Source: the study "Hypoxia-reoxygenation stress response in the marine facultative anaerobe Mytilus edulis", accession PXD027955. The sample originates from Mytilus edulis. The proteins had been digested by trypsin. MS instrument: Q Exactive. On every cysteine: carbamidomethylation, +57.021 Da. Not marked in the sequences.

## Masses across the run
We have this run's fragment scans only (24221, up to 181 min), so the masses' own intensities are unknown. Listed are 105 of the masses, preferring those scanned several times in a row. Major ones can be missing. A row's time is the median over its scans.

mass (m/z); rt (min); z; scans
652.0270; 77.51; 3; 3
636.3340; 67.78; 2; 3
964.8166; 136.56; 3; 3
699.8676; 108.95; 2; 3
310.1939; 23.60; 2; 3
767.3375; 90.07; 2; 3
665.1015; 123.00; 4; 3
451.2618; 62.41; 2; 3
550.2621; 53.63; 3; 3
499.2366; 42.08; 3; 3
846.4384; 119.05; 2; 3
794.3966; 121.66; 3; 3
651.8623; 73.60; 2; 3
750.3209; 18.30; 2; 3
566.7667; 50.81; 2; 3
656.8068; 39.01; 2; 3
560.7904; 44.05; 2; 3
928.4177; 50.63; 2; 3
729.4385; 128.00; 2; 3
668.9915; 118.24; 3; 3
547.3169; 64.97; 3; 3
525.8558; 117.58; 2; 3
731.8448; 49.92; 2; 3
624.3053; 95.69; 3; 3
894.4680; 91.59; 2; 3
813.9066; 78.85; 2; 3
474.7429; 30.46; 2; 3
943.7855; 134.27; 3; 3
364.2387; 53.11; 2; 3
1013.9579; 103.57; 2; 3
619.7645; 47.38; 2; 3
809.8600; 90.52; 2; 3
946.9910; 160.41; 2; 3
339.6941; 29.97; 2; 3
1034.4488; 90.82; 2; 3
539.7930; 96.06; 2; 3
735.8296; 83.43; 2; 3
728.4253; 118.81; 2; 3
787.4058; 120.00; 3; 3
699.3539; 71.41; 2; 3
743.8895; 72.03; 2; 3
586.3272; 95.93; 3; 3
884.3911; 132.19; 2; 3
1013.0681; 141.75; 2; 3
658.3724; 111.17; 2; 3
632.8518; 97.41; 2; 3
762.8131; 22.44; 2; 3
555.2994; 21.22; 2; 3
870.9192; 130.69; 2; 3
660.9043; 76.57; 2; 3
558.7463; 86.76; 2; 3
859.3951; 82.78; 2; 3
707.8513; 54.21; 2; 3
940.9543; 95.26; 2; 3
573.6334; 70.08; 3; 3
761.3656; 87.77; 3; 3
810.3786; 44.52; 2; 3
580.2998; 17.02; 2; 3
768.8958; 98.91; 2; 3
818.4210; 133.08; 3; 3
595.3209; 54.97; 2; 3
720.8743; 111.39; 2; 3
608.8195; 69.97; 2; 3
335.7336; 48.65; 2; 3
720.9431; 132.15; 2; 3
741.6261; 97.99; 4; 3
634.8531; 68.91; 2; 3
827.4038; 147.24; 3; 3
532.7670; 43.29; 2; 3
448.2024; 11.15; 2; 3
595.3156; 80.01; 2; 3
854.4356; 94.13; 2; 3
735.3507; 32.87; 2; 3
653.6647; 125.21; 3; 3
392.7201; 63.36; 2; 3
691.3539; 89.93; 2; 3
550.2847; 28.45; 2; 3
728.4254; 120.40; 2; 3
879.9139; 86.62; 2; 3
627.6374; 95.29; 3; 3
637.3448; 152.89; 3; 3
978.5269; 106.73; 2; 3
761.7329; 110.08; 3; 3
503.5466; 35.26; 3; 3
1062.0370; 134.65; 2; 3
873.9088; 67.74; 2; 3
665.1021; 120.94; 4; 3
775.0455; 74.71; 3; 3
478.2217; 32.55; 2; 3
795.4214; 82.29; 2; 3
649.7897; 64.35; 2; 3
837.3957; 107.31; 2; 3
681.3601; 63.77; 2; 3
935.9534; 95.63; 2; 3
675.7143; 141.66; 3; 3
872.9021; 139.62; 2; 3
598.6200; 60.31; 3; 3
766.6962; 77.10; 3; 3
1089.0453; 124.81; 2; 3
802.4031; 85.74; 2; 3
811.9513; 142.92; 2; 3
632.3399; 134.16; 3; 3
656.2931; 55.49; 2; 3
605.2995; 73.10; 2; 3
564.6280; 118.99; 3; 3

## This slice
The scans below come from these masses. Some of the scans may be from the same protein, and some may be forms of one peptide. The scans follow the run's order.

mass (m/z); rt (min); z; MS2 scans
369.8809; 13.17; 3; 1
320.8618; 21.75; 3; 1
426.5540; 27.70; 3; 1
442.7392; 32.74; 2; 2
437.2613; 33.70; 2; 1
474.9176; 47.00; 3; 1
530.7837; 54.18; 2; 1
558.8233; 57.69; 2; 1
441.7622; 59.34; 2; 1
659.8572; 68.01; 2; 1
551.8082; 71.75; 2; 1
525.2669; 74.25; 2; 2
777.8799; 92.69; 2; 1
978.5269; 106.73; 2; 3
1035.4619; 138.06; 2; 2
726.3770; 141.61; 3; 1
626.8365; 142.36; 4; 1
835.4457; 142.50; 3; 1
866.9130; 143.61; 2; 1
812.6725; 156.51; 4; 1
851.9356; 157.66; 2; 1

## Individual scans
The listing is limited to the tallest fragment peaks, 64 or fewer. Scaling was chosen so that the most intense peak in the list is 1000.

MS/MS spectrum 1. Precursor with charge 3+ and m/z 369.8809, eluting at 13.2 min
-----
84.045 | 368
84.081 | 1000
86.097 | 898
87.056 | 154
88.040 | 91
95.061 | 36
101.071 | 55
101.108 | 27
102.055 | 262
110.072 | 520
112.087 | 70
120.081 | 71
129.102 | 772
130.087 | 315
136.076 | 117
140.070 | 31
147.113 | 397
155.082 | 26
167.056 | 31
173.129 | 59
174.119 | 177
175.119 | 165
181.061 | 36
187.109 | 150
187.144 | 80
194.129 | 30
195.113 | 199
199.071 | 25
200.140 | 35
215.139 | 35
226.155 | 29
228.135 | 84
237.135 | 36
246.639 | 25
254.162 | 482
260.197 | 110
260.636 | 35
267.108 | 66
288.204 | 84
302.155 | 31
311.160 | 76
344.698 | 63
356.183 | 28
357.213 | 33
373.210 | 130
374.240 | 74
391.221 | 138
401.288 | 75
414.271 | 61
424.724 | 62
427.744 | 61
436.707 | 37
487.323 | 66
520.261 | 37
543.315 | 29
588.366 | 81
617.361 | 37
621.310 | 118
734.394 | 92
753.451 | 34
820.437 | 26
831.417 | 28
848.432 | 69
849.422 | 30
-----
Proposed sequence: RPHETLNLK
Confidence: 0.99
From: cathepsin X (MEDL_13750, A0A8S3R1M6)
Fragment matches: 147.113: y(1); 260.197: y(2); 374.240: y(3); 487.323: y(4); 588.366: y(5); 427.744: y(7)²⁺; 254.162: b(2); 391.221: b(3); 520.261: b(4); 260.636: b(4)²⁺; 621.310: b(5); 311.160: b(5)²⁺; 734.394: b(6); 848.432: b(7); 424.724: b(7)²⁺; 129.102: y(1)-H2O; 130.087: y(1)-NH3; 357.213: y(3)-NH3; 237.135: b(2)-NH3; 373.210: b(3)-H2O; 187.109: b(3)-H2O²⁺; 302.155: b(5)-H2O²⁺; 831.417: b(7)-NH3; 820.437: a(7); 187.144: internal TL-CO; 200.140: internal LN-CO; 215.139: internal TL; 228.135: internal LN; 267.108: internal HE; 84.045: imm E-H2O; 84.081: imm K-NH3; 86.097: imm L/I; 87.056: imm N; 101.108: imm K; 102.055: imm E; 110.072: imm H; 112.087: imm R-NH3

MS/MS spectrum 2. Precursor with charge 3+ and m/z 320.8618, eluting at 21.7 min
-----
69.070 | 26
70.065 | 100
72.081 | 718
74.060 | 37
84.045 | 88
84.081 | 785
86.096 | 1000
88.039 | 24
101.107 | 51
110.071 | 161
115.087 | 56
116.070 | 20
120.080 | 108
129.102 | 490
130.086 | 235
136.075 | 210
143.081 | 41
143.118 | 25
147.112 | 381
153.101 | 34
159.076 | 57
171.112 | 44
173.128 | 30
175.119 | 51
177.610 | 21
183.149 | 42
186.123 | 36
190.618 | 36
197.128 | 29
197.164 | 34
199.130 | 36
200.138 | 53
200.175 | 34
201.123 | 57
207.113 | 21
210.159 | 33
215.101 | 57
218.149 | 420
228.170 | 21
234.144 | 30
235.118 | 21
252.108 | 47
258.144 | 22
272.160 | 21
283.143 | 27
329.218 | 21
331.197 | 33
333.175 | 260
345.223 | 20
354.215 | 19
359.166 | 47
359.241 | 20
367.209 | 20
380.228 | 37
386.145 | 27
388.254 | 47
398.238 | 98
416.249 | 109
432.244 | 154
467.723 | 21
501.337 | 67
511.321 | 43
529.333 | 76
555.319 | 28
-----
Proposed sequence: KVTSLVDAK
Confidence: 0.99
From: Dolichyl-diphosphooligosaccharide--protein glycosyltransferase subunit 2 (MEDL_56107, A0A8S3UP20)
Fragment matches: 147.112: y(1); 74.060: y(1)²⁺; 218.149: y(2); 333.175: y(3); 432.244: y(4); 367.209: y(7)²⁺; 228.170: b(2); 329.218: b(3); 416.249: b(4); 529.333: b(5); 129.102: y(1)-H2O; 130.086: y(1)-NH3; 200.138: y(2)-H2O; 201.123: y(2)-NH3; 210.159: b(2)-H2O; 398.238: b(4)-H2O; 511.321: b(5)-H2O; 101.107: a(1); 200.175: a(2); 388.254: a(4); 501.337: a(5); 215.101: internal VD; 72.081: imm V; 84.081: imm K-NH3; 86.096: imm L/I; 88.039: imm D

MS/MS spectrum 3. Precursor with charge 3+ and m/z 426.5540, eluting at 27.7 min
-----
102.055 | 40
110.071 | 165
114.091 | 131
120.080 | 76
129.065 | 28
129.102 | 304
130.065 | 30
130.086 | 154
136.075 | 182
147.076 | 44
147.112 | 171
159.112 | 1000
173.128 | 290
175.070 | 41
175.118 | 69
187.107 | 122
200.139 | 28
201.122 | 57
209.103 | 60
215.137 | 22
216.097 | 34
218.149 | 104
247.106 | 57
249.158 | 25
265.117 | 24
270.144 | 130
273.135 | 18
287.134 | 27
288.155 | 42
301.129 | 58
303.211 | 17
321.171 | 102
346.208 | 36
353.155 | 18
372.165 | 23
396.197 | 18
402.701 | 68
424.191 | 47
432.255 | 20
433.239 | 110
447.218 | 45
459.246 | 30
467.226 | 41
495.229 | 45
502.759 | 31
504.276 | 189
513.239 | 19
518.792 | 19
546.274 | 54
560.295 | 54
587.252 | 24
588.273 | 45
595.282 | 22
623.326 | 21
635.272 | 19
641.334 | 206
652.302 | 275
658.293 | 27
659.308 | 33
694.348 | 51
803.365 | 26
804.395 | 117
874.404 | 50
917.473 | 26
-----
Proposed sequence: SVSSLYHASGAAK
Confidence: 0.99
From: Dolichyl-diphosphooligosaccharide--protein glycosyltransferase subunit 2 (MEDL_56107, A0A8S3UP20)
Fragment matches: 147.112: y(1); 218.149: y(2); 346.208: y(4); 433.239: y(5); 504.276: y(6); 641.334: y(7); 321.171: y(7)²⁺; 804.395: y(8); 402.701: y(8)²⁺; 917.473: y(9); 459.246: y(9)²⁺; 502.759: y(10)²⁺; 546.274: y(11)²⁺; 187.107: b(2); 129.102: y(1)-H2O; 130.086: y(1)-NH3; 200.139: y(2)-H2O; 201.122: y(2)-NH3; 623.326: y(7)-H2O; 159.112: a(2); 129.065: internal GA; 147.076: internal SS-CO; 175.070: internal SS; 209.103: internal HA; 216.097: internal ASG; 270.144: internal SSL-H2O; 273.135: internal YH-CO; 287.134: internal ASGA; 288.155: internal SSL; 301.129: internal YH; 353.155: internal HASG; 372.165: internal YHA; 110.071: imm H; 136.075: imm Y

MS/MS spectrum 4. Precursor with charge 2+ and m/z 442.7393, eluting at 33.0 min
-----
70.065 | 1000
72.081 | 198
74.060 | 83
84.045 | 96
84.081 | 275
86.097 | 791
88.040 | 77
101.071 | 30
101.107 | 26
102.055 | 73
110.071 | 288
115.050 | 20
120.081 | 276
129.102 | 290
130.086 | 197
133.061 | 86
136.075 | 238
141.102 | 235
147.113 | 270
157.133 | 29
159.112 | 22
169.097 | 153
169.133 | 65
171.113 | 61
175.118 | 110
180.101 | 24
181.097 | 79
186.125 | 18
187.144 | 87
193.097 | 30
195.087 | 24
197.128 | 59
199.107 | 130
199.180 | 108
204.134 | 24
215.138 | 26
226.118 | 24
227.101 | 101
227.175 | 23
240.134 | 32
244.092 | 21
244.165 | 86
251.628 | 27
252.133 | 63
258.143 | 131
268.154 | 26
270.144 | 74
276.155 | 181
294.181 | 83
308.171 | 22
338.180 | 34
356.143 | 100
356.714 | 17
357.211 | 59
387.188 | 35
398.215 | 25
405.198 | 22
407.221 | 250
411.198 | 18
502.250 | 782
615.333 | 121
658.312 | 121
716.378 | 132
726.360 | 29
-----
Proposed sequence: APTIPEEK
Confidence: 0.99
From: Dolichyl-diphosphooligosaccharide--protein glycosyltransferase subunit 2 (MEDL_56107, A0A8S3UP20)
Fragment matches: 147.113: y(1); 276.155: y(2); 405.198: y(3); 502.250: y(4); 251.628: y(4)²⁺; 615.333: y(5); 308.171: y(5)²⁺; 716.378: y(6); 407.221: y(7)²⁺; 169.097: b(2); 270.144: b(3); 129.102: y(1)-H2O; 130.086: y(1)-NH3; 258.143: y(2)-H2O; 387.188: y(3)-H2O; 398.215: y(7)-H2O²⁺; 252.133: b(3)-H2O; 141.102: a(2); 171.113: internal PT-CO; 181.097: internal PT-H2O; 187.144: internal TI-CO; 197.128: internal TI-H2O; 199.107: internal PT; 215.138: internal TI; 227.101: internal PE; 356.143: internal PEE; 70.065: imm P; 74.060: imm T; 84.045: imm E-H2O; 84.081: imm K-NH3; 86.097: imm L/I; 101.107: imm K; 102.055: imm E

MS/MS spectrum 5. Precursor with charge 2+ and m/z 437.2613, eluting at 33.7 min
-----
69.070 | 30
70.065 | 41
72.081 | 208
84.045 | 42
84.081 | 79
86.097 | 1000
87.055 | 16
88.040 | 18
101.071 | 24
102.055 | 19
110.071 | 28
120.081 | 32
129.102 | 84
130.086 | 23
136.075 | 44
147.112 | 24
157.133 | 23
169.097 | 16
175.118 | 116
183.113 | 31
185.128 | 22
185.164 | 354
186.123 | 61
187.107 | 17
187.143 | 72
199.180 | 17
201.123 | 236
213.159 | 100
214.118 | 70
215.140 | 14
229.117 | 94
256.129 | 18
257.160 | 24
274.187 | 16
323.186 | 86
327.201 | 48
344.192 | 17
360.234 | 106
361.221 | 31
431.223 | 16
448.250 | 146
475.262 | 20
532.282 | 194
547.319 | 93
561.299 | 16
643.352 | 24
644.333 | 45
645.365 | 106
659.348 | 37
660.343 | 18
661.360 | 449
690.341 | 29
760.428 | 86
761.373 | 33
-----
Proposed sequence: IVNVSSVR
Confidence: 0.99
From: E1.1.1.30 (MEDL_68122, A0A8S3VNQ2)
Fragment matches: 175.118: y(1); 274.187: y(2); 361.221: y(3); 448.250: y(4); 547.319: y(5); 661.360: y(6); 760.428: y(7); 213.159: b(2); 327.201: b(3); 257.160: y(2)-NH3; 344.192: y(3)-NH3; 431.223: y(4)-NH3; 643.352: y(6)-H2O; 644.333: y(6)-NH3; 185.164: a(2); 169.097: internal VS-H2O; 186.123: internal VN-CO; 187.107: internal VS; 214.118: internal VN; 72.081: imm V; 86.097: imm L/I; 87.055: imm N

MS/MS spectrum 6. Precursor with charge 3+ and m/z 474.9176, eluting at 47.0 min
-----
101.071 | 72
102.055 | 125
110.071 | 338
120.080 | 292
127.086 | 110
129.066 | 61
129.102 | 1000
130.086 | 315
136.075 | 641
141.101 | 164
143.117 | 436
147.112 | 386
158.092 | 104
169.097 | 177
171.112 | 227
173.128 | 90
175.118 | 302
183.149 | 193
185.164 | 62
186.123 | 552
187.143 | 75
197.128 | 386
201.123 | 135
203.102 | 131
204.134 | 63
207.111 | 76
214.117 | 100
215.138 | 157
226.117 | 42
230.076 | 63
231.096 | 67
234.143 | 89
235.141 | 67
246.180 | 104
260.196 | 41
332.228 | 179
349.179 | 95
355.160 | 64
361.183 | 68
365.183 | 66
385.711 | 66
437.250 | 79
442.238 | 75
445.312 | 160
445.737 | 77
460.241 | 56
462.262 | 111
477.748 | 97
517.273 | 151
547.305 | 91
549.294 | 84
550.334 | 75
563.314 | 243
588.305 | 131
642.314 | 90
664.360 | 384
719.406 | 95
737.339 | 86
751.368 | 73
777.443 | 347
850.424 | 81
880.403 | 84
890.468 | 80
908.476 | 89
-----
Proposed sequence: no peptide assigned

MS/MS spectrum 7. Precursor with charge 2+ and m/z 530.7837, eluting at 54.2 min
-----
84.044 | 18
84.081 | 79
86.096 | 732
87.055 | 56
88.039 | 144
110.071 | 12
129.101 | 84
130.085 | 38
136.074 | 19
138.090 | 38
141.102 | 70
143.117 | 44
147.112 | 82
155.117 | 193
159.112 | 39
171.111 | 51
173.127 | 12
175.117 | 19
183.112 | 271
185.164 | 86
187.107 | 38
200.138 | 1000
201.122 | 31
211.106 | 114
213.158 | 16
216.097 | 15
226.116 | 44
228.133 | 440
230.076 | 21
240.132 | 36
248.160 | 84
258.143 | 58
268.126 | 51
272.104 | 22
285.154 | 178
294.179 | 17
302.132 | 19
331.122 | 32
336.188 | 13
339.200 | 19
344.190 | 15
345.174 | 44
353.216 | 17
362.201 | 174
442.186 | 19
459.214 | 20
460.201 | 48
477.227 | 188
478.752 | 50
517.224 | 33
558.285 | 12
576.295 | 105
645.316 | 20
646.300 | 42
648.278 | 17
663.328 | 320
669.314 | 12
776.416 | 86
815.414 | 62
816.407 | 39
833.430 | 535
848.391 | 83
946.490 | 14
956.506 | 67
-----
Proposed sequence: NLGLSVDNTK
Confidence: 0.99
From: Dolichyl-diphosphooligosaccharide--protein glycosyltransferase subunit 2 (MEDL_56107, A0A8S3UP20)
Fragment matches: 147.112: y(1); 248.160: y(2); 362.201: y(3); 477.227: y(4); 576.295: y(5); 663.328: y(6); 776.416: y(7); 833.430: y(8); 228.133: b(2); 285.154: b(3); 129.101: y(1)-H2O; 130.085: y(1)-NH3; 344.190: y(3)-H2O; 345.174: y(3)-NH3; 459.214: y(4)-H2O; 460.201: y(4)-NH3; 558.285: y(5)-H2O; 645.316: y(6)-H2O; 646.300: y(6)-NH3; 815.414: y(8)-H2O; 816.407: y(8)-NH3; 211.106: b(2)-NH3; 268.126: b(3)-NH3; 87.055: a(1); 200.138: a(2); 143.117: internal LG-CO; 159.112: internal SV-CO; 171.111: internal LG; 173.127: internal LS-CO; 183.112: internal LS-H2O; 187.107: internal SV; 201.122: internal LS; 216.097: internal NT; 230.076: internal DN; 240.132: internal GLS-H2O; 258.143: internal GLS; 302.132: internal SVD; 331.122: internal DNT; 84.081: imm K-NH3; 86.096: imm L/I; 88.039: imm D

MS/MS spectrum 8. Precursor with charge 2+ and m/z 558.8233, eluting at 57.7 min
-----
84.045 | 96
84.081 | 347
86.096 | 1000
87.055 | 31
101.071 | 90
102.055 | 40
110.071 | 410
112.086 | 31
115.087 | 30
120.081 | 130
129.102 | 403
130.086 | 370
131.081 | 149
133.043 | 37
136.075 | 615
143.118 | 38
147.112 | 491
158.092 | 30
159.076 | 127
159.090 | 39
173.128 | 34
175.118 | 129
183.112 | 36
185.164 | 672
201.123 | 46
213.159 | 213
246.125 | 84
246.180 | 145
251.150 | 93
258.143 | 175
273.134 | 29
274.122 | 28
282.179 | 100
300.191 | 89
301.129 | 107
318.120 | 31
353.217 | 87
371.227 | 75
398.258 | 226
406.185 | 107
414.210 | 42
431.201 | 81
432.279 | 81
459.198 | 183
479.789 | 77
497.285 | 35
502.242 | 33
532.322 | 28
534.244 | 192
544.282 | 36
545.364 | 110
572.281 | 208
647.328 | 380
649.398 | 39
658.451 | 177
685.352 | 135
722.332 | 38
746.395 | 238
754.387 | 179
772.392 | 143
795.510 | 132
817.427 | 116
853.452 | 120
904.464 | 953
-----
Proposed sequence: SAYHLLSVVK
Confidence: 0.99
From: Dolichyl-diphosphooligosaccharide--protein glycosyltransferase subunit 2 (MEDL_56107, A0A8S3UP20)
Fragment matches: 147.112: y(1); 246.180: y(2); 432.279: y(4); 545.364: y(5); 658.451: y(6); 795.510: y(7); 398.258: y(7)²⁺; 479.789: y(8)²⁺; 159.076: b(2); 459.198: b(4); 572.281: b(5); 772.392: b(7); 129.102: y(1)-H2O; 130.086: y(1)-NH3; 754.387: b(7)-H2O; 853.452: b(8)-H2O; 131.081: a(2); 431.201: a(4); 173.128: internal LS-CO; 183.112: internal LS-H2O; 201.123: internal LS; 251.150: internal HL; 273.134: internal YH-CO; 282.179: internal LSV-H2O; 300.191: internal LSV; 301.129: internal YH; 414.210: internal YHL; 84.081: imm K-NH3; 86.096: imm L/I; 110.071: imm H; 136.075: imm Y

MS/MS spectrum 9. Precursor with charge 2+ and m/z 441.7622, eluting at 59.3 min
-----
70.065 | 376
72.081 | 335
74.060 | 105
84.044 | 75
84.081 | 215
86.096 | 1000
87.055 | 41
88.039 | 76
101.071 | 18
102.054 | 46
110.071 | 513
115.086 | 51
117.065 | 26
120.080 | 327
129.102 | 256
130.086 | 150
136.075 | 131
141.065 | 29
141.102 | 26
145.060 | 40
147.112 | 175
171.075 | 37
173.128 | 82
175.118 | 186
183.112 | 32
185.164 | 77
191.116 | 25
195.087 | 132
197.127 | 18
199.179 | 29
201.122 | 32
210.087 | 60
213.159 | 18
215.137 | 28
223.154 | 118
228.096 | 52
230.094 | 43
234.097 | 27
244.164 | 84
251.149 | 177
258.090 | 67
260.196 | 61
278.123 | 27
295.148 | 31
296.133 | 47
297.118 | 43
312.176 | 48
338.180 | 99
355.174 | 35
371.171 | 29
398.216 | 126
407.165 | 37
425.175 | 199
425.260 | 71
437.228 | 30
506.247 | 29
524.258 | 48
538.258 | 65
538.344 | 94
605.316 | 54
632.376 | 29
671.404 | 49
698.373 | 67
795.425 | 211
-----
Proposed sequence: HLWSVLK
Confidence: 0.95
From: ABCA5 (MEDL_57467, A0A8S3UP62)
Fragment matches: 147.112: y(1); 260.196: y(2); 632.376: y(5); 251.149: b(2); 437.228: b(3); 524.258: b(4); 129.102: y(1)-H2O; 130.086: y(1)-NH3; 215.137: y(4)-NH3²⁺; 506.247: b(4)-H2O; 605.316: b(5)-H2O; 223.154: a(2); 185.164: internal VL-CO; 213.159: internal VL; 72.081: imm V; 84.081: imm K-NH3; 86.096: imm L/I; 110.071: imm H

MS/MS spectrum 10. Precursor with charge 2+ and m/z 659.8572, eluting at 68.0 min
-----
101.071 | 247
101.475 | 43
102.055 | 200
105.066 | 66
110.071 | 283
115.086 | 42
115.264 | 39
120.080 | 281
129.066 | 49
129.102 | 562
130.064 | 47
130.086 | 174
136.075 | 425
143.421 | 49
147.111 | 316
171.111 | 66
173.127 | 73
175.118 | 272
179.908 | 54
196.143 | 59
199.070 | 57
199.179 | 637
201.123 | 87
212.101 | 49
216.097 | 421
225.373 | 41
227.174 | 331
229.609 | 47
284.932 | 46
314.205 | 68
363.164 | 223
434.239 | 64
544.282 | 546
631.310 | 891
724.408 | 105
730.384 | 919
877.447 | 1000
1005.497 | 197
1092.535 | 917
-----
Proposed sequence: ILSQFVSPNTGR
Confidence: 0.99
From: RP-S18 (MEDL_33560, A0A8S3STZ8)
Fragment matches: 175.118: y(1); 544.282: y(5); 631.310: y(6); 730.384: y(7); 877.447: y(8); 1005.497: y(9); 1092.535: y(10); 227.174: b(2); 314.205: b(3); 199.179: a(2); 173.127: internal LS-CO; 201.123: internal LS; 212.101: internal PN; 216.097: internal SQ; 363.164: internal SQF; 101.071: imm Q; 120.080: imm F

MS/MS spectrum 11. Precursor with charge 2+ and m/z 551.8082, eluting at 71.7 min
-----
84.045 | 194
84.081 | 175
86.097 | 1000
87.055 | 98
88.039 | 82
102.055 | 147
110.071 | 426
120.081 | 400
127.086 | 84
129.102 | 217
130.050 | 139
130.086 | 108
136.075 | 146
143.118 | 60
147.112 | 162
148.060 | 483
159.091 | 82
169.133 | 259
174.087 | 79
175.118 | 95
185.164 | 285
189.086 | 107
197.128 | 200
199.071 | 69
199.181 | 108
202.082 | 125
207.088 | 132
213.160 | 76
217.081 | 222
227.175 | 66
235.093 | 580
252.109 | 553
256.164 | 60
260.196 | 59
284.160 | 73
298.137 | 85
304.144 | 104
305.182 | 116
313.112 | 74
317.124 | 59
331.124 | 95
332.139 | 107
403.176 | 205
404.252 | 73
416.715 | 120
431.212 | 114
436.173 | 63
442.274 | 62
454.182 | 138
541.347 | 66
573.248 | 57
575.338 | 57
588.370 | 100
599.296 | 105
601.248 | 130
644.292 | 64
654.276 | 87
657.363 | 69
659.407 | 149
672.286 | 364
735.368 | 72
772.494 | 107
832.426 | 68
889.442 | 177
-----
Proposed sequence: NSELAALVASK
Confidence: 0.99
From: PSMD1 (MEDL_53871, A0A8S3UG90)
Fragment matches: 147.112: y(1); 305.182: y(3); 404.252: y(4); 588.370: y(6); 659.407: y(7); 772.494: y(8); 202.082: b(2); 331.124: b(3); 129.102: y(1)-H2O; 130.086: y(1)-NH3; 313.112: b(3)-H2O; 87.055: a(1); 174.087: a(2); 256.164: internal LAA; 84.045: imm E-H2O; 84.081: imm K-NH3; 86.097: imm L/I; 102.055: imm E

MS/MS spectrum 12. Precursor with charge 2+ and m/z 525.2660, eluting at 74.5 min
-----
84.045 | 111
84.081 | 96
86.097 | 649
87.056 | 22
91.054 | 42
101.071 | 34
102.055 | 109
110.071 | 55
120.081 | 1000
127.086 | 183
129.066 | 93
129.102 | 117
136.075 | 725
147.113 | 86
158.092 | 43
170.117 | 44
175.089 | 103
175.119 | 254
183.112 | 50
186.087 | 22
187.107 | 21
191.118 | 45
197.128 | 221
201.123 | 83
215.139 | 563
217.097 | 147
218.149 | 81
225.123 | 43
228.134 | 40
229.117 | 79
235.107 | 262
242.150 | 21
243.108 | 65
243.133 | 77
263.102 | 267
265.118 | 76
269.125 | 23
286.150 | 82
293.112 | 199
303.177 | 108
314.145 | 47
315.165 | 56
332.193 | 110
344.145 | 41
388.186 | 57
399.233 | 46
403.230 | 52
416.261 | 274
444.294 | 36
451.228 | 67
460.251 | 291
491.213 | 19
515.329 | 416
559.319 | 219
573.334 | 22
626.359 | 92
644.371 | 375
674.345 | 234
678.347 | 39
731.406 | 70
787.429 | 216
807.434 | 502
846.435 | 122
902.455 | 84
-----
Proposed sequence: FDLDVGANAK
Confidence: 0.99
From: Dolichyl-diphosphooligosaccharide--protein glycosyltransferase subunit 2 (MEDL_56107, A0A8S3UP20)
Fragment matches: 147.113: y(1); 218.149: y(2); 332.193: y(3); 403.230: y(4); 460.251: y(5); 559.319: y(6); 674.345: y(7); 787.429: y(8); 902.455: y(9); 263.102: b(2); 491.213: b(4); 129.102: y(1)-H2O; 201.123: y(2)-NH3; 315.165: y(3)-NH3; 235.107: a(2); 228.134: internal VGA; 243.108: internal GAN; 314.145: internal GANA; 344.145: internal DLD; 84.081: imm K-NH3; 86.097: imm L/I; 87.056: imm N; 120.081: imm F
Probably co-isolated: EIYEVLQR/2 at m/z 525.28, with 175.119: y(1); 243.133: b(2); 303.177: y(2); 416.261: y(3); 515.329: y(4); 644.371: y(5); 807.434: y(6)

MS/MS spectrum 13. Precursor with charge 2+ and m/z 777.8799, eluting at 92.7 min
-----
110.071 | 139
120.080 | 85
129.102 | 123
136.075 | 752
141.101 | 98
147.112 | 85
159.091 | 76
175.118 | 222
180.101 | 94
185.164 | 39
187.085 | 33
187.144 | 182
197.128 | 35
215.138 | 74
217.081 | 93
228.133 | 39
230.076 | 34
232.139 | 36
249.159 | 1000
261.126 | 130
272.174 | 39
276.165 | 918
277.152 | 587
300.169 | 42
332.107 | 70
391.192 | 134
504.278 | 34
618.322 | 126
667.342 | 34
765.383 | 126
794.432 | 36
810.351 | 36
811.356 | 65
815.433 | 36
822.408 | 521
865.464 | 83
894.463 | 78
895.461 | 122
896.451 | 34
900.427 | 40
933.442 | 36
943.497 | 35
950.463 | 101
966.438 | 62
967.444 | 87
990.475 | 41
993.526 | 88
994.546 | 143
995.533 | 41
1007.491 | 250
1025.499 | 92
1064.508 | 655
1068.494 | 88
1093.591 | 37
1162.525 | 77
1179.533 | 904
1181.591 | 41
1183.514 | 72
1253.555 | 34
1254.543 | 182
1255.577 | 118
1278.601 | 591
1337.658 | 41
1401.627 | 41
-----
Proposed sequence: YLVDGGQGFNID(me)SR
Confidence: 0.40
Alternatives: YLVDGGQGFNIDSR(me) [0.25]
From: E1.1.1.30 (MEDL_68122, A0A8S3VNQ2), if the peptide is right
Fragment matches (first sequence): 175.118: y(1); 391.192: y(3); 504.278: y(4); 618.322: y(5); 765.383: y(6); 822.408: y(7); 950.463: y(8); 1007.491: y(9); 1064.508: y(10); 1179.533: y(11); 1278.601: y(12); 277.152: b(2); 933.442: y(8)-NH3; 249.159: a(2); 217.081: internal D(me)S; 228.133: internal NI; 230.076: internal DGG; 120.080: imm F; 136.075: imm Y

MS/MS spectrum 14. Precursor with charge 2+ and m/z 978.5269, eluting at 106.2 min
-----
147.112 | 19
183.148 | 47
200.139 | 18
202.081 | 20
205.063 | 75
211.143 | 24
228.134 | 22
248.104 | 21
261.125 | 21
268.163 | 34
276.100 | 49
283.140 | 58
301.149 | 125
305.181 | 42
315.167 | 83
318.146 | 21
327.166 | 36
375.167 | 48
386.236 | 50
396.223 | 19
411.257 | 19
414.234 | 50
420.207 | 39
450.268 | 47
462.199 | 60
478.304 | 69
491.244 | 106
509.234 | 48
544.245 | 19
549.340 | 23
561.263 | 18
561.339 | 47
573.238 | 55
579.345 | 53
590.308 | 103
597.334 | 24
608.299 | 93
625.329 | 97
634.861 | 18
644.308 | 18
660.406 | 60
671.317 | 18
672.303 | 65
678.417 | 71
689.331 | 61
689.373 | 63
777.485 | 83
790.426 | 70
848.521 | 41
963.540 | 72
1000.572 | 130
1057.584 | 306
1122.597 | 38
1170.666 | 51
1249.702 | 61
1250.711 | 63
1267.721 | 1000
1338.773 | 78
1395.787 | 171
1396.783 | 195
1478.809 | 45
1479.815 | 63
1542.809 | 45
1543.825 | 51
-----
Proposed sequence: VSNLM(ox)GAPLGPLTVVADSAK
Confidence: 0.99
From: Dolichyl-diphosphooligosaccharide--protein glycosyltransferase subunit 2 (MEDL_56107, A0A8S3UP20)
Fragment matches: 147.112: y(1); 305.181: y(3); 420.207: y(4); 491.244: y(5); 590.308: y(6); 689.373: y(7); 790.426: y(8); 1000.572: y(10); 1057.584: y(11); 1170.666: y(12); 1267.721: y(13); 1338.773: y(14); 1395.787: y(15); 1542.809: y(16); 301.149: b(3); 414.234: b(4); 561.263: b(5); 689.331: b(7); 200.139: y(2)-H2O; 1249.702: y(13)-H2O; 1250.711: y(13)-NH3; 1478.809: y(16)-CH4SO; 283.140: b(3)-H2O; 396.223: b(4)-H2O; 544.245: b(5)-NH3; 625.329: b(7)-CH4SO; 671.317: b(7)-H2O; 672.303: b(7)-NH3; 386.236: a(4); 183.148: internal PL-CO; 202.081: internal SN; 205.063: internal M(ox)G; 211.143: internal PL; 228.134: internal NL; 261.125: internal LM(ox); 268.163: internal PLG; 276.100: internal M(ox)GA; 315.167: internal SNL; 318.146: internal LM(ox)G; 375.167: internal NLM(ox); 411.257: internal PLTV; 462.199: internal SNLM(ox); 478.304: internal PLGPL; 579.345: internal PLGPLT; 1396.783: y(15) M+1; 1479.815: y(16)-CH4SO M+1; 1543.825: y(16) M+1

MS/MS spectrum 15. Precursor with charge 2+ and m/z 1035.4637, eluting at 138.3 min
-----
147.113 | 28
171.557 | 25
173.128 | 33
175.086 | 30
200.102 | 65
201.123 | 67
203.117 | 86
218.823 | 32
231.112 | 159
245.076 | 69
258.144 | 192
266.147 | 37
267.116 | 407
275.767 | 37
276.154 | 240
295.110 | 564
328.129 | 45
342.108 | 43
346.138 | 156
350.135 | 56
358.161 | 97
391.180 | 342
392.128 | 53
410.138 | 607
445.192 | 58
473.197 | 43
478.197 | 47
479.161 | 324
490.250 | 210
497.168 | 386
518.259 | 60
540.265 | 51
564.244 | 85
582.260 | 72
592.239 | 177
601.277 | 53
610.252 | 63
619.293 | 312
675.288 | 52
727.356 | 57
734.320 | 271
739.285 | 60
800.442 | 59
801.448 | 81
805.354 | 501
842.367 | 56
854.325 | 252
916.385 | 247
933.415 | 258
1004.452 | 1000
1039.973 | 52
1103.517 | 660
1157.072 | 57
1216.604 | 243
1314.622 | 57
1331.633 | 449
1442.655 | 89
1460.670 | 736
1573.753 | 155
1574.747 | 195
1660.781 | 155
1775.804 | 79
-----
Proposed sequence: M(ox)FDSIEDIVAQADEVDEK
Confidence: 0.99
From: Dolichyl-diphosphooligosaccharide--protein glycosyltransferase subunit 2 (MEDL_56107, A0A8S3UP20)
Fragment matches: 147.113: y(1); 276.154: y(2); 391.180: y(3); 490.250: y(4); 619.293: y(5); 734.320: y(6); 805.354: y(7); 933.415: y(8); 1004.452: y(9); 1103.517: y(10); 1216.604: y(11); 1331.633: y(12); 1460.670: y(13); 1573.753: y(14); 1660.781: y(15); 1775.804: y(16); 295.110: b(2); 410.138: b(3); 497.168: b(4); 610.252: b(5); 739.285: b(6); 854.325: b(7); 258.144: y(2)-H2O; 601.277: y(5)-H2O; 916.385: y(8)-NH3; 1442.655: y(13)-H2O; 231.112: b(2)-CH4SO; 346.138: b(3)-CH4SO; 392.128: b(3)-H2O; 479.161: b(4)-H2O; 592.239: b(5)-H2O; 267.116: a(2); 582.260: a(5); 173.128: internal SI-CO; 200.102: internal AQ; 201.123: internal SI; 245.076: internal ED; 350.135: internal FDS; 358.161: internal IED; 445.192: internal DSIE; 1574.747: y(14) M+1

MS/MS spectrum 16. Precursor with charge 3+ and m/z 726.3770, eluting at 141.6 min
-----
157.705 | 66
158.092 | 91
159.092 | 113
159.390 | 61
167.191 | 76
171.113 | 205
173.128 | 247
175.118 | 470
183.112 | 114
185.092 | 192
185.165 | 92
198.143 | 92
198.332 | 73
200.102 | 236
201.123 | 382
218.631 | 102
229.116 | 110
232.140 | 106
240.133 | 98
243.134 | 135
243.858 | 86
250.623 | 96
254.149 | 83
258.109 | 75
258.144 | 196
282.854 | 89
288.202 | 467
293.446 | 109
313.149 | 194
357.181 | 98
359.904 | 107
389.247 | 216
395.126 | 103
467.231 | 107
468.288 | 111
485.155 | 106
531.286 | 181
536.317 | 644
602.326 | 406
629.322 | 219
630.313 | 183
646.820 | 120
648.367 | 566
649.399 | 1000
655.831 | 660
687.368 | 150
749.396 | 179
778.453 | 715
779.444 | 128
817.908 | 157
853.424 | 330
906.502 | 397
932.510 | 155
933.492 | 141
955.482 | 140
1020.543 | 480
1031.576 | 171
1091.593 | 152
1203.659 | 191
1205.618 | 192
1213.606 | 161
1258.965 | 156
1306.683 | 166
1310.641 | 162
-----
Proposed sequence: VASLEEELTNANQELFTLR
Confidence: 0.99
From: Liprin-alpha-3,Liprin-alpha-1,Kazrin,Liprin-alpha -2,Liprin-alpha,Liprin-alpha-4 (MEDL_61073, A0A8S3UUT9)
Fragment matches: 175.118: y(1); 288.202: y(2); 389.247: y(3); 536.317: y(4); 649.399: y(5); 778.453: y(6); 906.502: y(7); 1020.543: y(8); 1091.593: y(9); 1205.618: y(10); 1306.683: y(11); 171.113: b(2); 258.144: b(3); 629.322: b(6); 158.092: y(1)-NH3; 240.133: b(3)-H2O; 853.424: b(8)-H2O; 173.128: internal SL-CO; 183.112: internal SL-H2O; 201.123: internal SL; 243.134: internal LE; 258.109: internal QE

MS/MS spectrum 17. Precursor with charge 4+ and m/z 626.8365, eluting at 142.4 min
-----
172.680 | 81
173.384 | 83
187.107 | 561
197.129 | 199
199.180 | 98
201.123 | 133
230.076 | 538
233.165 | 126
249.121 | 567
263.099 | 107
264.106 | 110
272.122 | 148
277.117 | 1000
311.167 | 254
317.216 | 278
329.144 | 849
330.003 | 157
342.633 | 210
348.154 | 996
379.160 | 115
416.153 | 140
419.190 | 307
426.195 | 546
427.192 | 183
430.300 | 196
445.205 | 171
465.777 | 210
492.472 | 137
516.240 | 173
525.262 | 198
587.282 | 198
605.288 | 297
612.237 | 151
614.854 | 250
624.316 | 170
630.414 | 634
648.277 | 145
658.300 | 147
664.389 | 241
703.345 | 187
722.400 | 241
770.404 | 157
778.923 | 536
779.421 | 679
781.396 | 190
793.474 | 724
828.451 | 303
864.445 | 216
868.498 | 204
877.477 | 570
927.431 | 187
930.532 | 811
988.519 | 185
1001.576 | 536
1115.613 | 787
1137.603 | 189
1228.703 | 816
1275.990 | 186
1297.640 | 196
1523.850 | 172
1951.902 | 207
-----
Proposed sequence: SVFEAAFPVNDVINAHYSILGLK
Confidence: 0.99
From: Dolichyl-diphosphooligosaccharide--protein glycosyltransferase subunit 2 (MEDL_56107, A0A8S3UP20)
Fragment matches: 317.216: y(3); 430.300: y(4); 630.414: y(6); 793.474: y(7); 930.532: y(8); 465.777: y(8)²⁺; 1001.576: y(9); 1115.613: y(10); 1228.703: y(11); 614.854: y(11)²⁺; 664.389: y(12)²⁺; 778.923: y(14)²⁺; 828.451: y(15)²⁺; 187.107: b(2); 605.288: b(6); 770.404: y(14)-NH3²⁺; 445.205: b(4)-H2O; 516.240: b(5)-H2O; 587.282: b(6)-H2O; 197.129: internal PV; 201.123: internal SI; 230.076: internal ND; 249.121: internal FE-CO; 272.122: internal EAA; 277.117: internal FE; 311.167: internal PVN; 329.144: internal VND; 348.154: internal FEA; 419.190: internal FEAA; 426.195: internal PVND; 525.262: internal PVNDV; 779.421: y(14)²⁺ M+1

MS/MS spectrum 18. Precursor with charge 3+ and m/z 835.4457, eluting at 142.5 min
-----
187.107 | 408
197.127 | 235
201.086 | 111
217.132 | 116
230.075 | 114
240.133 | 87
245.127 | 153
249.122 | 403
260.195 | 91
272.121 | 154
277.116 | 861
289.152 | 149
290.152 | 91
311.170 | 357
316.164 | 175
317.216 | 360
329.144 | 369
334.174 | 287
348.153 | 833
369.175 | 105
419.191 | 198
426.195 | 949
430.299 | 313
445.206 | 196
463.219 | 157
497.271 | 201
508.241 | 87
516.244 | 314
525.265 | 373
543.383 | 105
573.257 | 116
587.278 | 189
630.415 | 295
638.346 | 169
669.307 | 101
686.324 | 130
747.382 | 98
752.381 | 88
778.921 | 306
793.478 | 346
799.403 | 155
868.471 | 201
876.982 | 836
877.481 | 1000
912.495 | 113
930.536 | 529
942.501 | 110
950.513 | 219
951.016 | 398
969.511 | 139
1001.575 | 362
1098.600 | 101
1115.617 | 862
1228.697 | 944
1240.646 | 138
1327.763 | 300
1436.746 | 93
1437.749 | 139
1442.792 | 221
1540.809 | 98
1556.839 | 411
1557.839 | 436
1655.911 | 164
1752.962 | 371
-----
The same neutral mass as scan 17, at another charge and at about the same time. Shared peaks include that scan's y(4), y(6), y(7), y(8), y(9), y(10), y(11) and y(14)²⁺.
Proposed sequence: SVFEAAFPVNDVINAHYSILGLK
Confidence: 0.99
From: Dolichyl-diphosphooligosaccharide--protein glycosyltransferase subunit 2 (MEDL_56107, A0A8S3UP20)
Fragment matches: 260.195: y(2); 317.216: y(3); 430.299: y(4); 543.383: y(5); 630.415: y(6); 793.478: y(7); 930.536: y(8); 1001.575: y(9); 1115.617: y(10); 1228.697: y(11); 1327.763: y(12); 1442.792: y(13); 1556.839: y(14); 778.921: y(14)²⁺; 1655.911: y(15); 1752.962: y(16); 876.982: y(16)²⁺; 950.513: y(17)²⁺; 187.107: b(2); 334.174: b(3); 463.219: b(4); 868.471: y(16)-NH3²⁺; 316.164: b(3)-H2O; 445.206: b(4)-H2O; 516.244: b(5)-H2O; 587.278: b(6)-H2O; 197.127: internal PV; 201.086: internal EA; 217.132: internal FP-CO; 230.075: internal ND; 245.127: internal FP; 249.122: internal FE-CO; 272.121: internal EAA; 277.116: internal FE; 311.170: internal PVN; 329.144: internal VND; 348.153: internal FEA; 419.191: internal FEAA; 426.195: internal PVND; 525.265: internal PVNDV; 638.346: internal PVNDVI; 877.481: y(16)²⁺ M+1; 951.016: y(17)²⁺ M+1; 1557.839: y(14) M+1

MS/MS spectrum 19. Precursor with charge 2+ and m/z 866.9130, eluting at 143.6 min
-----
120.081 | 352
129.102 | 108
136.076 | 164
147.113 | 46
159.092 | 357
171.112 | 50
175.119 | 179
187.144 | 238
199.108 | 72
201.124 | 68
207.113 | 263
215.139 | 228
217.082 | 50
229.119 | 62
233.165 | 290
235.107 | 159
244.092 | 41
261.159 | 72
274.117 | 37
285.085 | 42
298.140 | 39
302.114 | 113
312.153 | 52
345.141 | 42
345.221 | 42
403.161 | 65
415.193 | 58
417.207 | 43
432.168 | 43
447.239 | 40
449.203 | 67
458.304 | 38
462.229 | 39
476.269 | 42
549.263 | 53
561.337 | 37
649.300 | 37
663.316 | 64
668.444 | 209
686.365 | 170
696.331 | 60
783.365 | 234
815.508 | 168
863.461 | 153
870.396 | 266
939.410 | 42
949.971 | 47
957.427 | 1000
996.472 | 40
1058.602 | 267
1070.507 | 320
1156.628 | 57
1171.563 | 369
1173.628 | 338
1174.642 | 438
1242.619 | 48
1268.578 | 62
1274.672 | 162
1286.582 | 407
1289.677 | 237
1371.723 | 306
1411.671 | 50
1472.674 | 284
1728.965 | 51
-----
Proposed sequence: FLWDTISSSFSGTER
Confidence: 0.99
From: ABCA5 (MEDL_57467, A0A8S3UP62)
Fragment matches: 175.119: y(1); 462.229: y(4); 549.263: y(5); 696.331: y(6); 783.365: y(7); 870.396: y(8); 957.427: y(9); 1070.507: y(10); 1171.563: y(11); 1286.582: y(12); 1472.674: y(13); 261.159: b(2); 447.239: b(3); 663.316: b(5); 939.410: y(9)-H2O; 1268.578: y(12)-H2O; 1411.671: b(13)-H2O; 233.165: a(2); 187.144: internal TI-CO; 201.124: internal IS; 207.113: internal SF-CO; 215.139: internal TI; 217.082: internal DT; 235.107: internal SF; 274.117: internal WD-CO; 302.114: internal WD; 403.161: internal WDT; 120.081: imm F; 159.092: imm W

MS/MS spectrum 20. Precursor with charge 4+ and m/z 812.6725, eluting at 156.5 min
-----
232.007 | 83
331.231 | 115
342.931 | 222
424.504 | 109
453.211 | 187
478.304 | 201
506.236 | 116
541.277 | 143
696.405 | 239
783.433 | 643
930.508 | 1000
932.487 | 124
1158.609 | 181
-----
Proposed sequence: VNAANAQAFLSESIKDTASVADIFSAFFALK selected as M+1
Confidence: 0.55
From: Dolichyl-diphosphooligosaccharide--protein glycosyltransferase subunit 2 (MEDL_56107, A0A8S3UP20), if the peptide is right
Fragment matches: 331.231: y(3); 478.304: y(4); 696.405: y(6); 783.433: y(7); 930.508: y(8); 1158.609: y(10); 541.277: b(6); 453.211: b(5)-NH3

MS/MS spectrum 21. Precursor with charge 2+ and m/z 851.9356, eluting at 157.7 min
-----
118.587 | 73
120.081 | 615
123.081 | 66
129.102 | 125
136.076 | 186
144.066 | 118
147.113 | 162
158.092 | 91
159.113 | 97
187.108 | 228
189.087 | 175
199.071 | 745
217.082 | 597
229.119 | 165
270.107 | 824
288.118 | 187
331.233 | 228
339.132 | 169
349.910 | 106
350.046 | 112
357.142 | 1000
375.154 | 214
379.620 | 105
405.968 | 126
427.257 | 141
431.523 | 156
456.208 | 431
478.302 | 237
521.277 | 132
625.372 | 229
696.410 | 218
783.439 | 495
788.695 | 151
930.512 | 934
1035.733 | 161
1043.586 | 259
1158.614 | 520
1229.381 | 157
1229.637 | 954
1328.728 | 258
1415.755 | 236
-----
Proposed sequence: DTASVADIFSAFFALK
Confidence: 0.99
From: Dolichyl-diphosphooligosaccharide--protein glycosyltransferase subunit 2 (MEDL_56107, A0A8S3UP20)
Fragment matches: 147.113: y(1); 331.233: y(3); 478.302: y(4); 625.372: y(5); 696.410: y(6); 783.439: y(7); 930.512: y(8); 1043.586: y(9); 1158.614: y(10); 1229.637: y(11); 1328.728: y(12); 1415.755: y(13); 217.082: b(2); 288.118: b(3); 375.154: b(4); 129.102: y(1)-H2O; 199.071: b(2)-H2O; 270.107: b(3)-H2O; 357.142: b(4)-H2O; 456.208: b(5)-H2O; 189.087: a(2); 159.113: internal SV-CO; 187.108: internal SV; 229.119: internal DI; 120.081: imm F

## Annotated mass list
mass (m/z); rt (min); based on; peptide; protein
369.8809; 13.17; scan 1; RPHETLNLK; cathepsin X (A0A8S3R1M6)
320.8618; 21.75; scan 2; KVTSLVDAK; Dolichyl-diphosphooligosaccharide--protein glycosyltransferase subunit 2 (A0A8S3UP20)
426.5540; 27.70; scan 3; SVSSLYHASGAAK; Dolichyl-diphosphooligosaccharide--protein glycosyltransferase subunit 2 (A0A8S3UP20)
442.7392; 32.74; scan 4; APTIPEEK; Dolichyl-diphosphooligosaccharide--protein glycosyltransferase subunit 2 (A0A8S3UP20)
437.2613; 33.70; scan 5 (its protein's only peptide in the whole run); IVNVSSVR; E1.1.1.30 (A0A8S3VNQ2) (rests on one peptide)
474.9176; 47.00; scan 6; no label; -
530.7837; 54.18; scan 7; NLGLSVDNTK; Dolichyl-diphosphooligosaccharide--protein glycosyltransferase subunit 2 (A0A8S3UP20)
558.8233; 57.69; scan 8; SAYHLLSVVK; Dolichyl-diphosphooligosaccharide--protein glycosyltransferase subunit 2 (A0A8S3UP20)
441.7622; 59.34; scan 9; HLWSVLK; ABCA5 (A0A8S3UP62)
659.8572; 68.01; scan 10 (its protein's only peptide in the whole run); ILSQFVSPNTGR; RP-S18 (A0A8S3STZ8) (rests on one peptide)
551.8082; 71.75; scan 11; NSELAALVASK; PSMD1 (A0A8S3UG90)
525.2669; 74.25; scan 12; FDLDVGANAK; Dolichyl-diphosphooligosaccharide--protein glycosyltransferase subunit 2 (A0A8S3UP20)
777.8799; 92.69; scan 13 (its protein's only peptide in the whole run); YLVDGGQGFNID(me)SR (only a guess); E1.1.1.30 (A0A8S3VNQ2), if the peptide is right (rests on one peptide)
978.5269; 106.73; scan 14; VSNLM(ox)GAPLGPLTVVADSAK; Dolichyl-diphosphooligosaccharide--protein glycosyltransferase subunit 2 (A0A8S3UP20)
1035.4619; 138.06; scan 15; M(ox)FDSIEDIVAQADEVDEK; Dolichyl-diphosphooligosaccharide--protein glycosyltransferase subunit 2 (A0A8S3UP20)
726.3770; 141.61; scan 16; VASLEEELTNANQELFTLR; Liprin-alpha-3,Liprin-alpha-1,Kazrin,Liprin-alpha -2,Liprin-alpha,Liprin-alpha-4 (A0A8S3UUT9)
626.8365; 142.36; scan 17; SVFEAAFPVNDVINAHYSILGLK; Dolichyl-diphosphooligosaccharide--protein glycosyltransferase subunit 2 (A0A8S3UP20)
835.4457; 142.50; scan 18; SVFEAAFPVNDVINAHYSILGLK; Dolichyl-diphosphooligosaccharide--protein glycosyltransferase subunit 2 (A0A8S3UP20)
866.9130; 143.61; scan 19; FLWDTISSSFSGTER; ABCA5 (A0A8S3UP62)
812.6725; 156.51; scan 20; VNAANAQAFLSESIKDTASVADIFSAFFALK selected as M+1 (uncertain); Dolichyl-diphosphooligosaccharide--protein glycosyltransferase subunit 2 (A0A8S3UP20), if the peptide is right
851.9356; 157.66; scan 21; DTASVADIFSAFFALK; Dolichyl-diphosphooligosaccharide--protein glycosyltransferase subunit 2 (A0A8S3UP20)

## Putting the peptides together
- Scans 2, 3, 4, 7, 8, 12, 14, 15, 17, 18 and 21: 10 peptides of Dolichyl-diphosphooligosaccharide--protein glycosyltransferase subunit 2 (MEDL_56107, A0A8S3UP20). These scans cover residues 36-58, 73-94, 116-141, 176-193, 221-228, 247-256, 288-307 and 462-471 of its 612 residues. Scan 20 may belong here too.
- Scans 9 and 19: 2 peptides of ABCA5 (MEDL_57467, A0A8S3UP62). These scans cover residues 654-660 and 1464-1478 of its 1639 residues.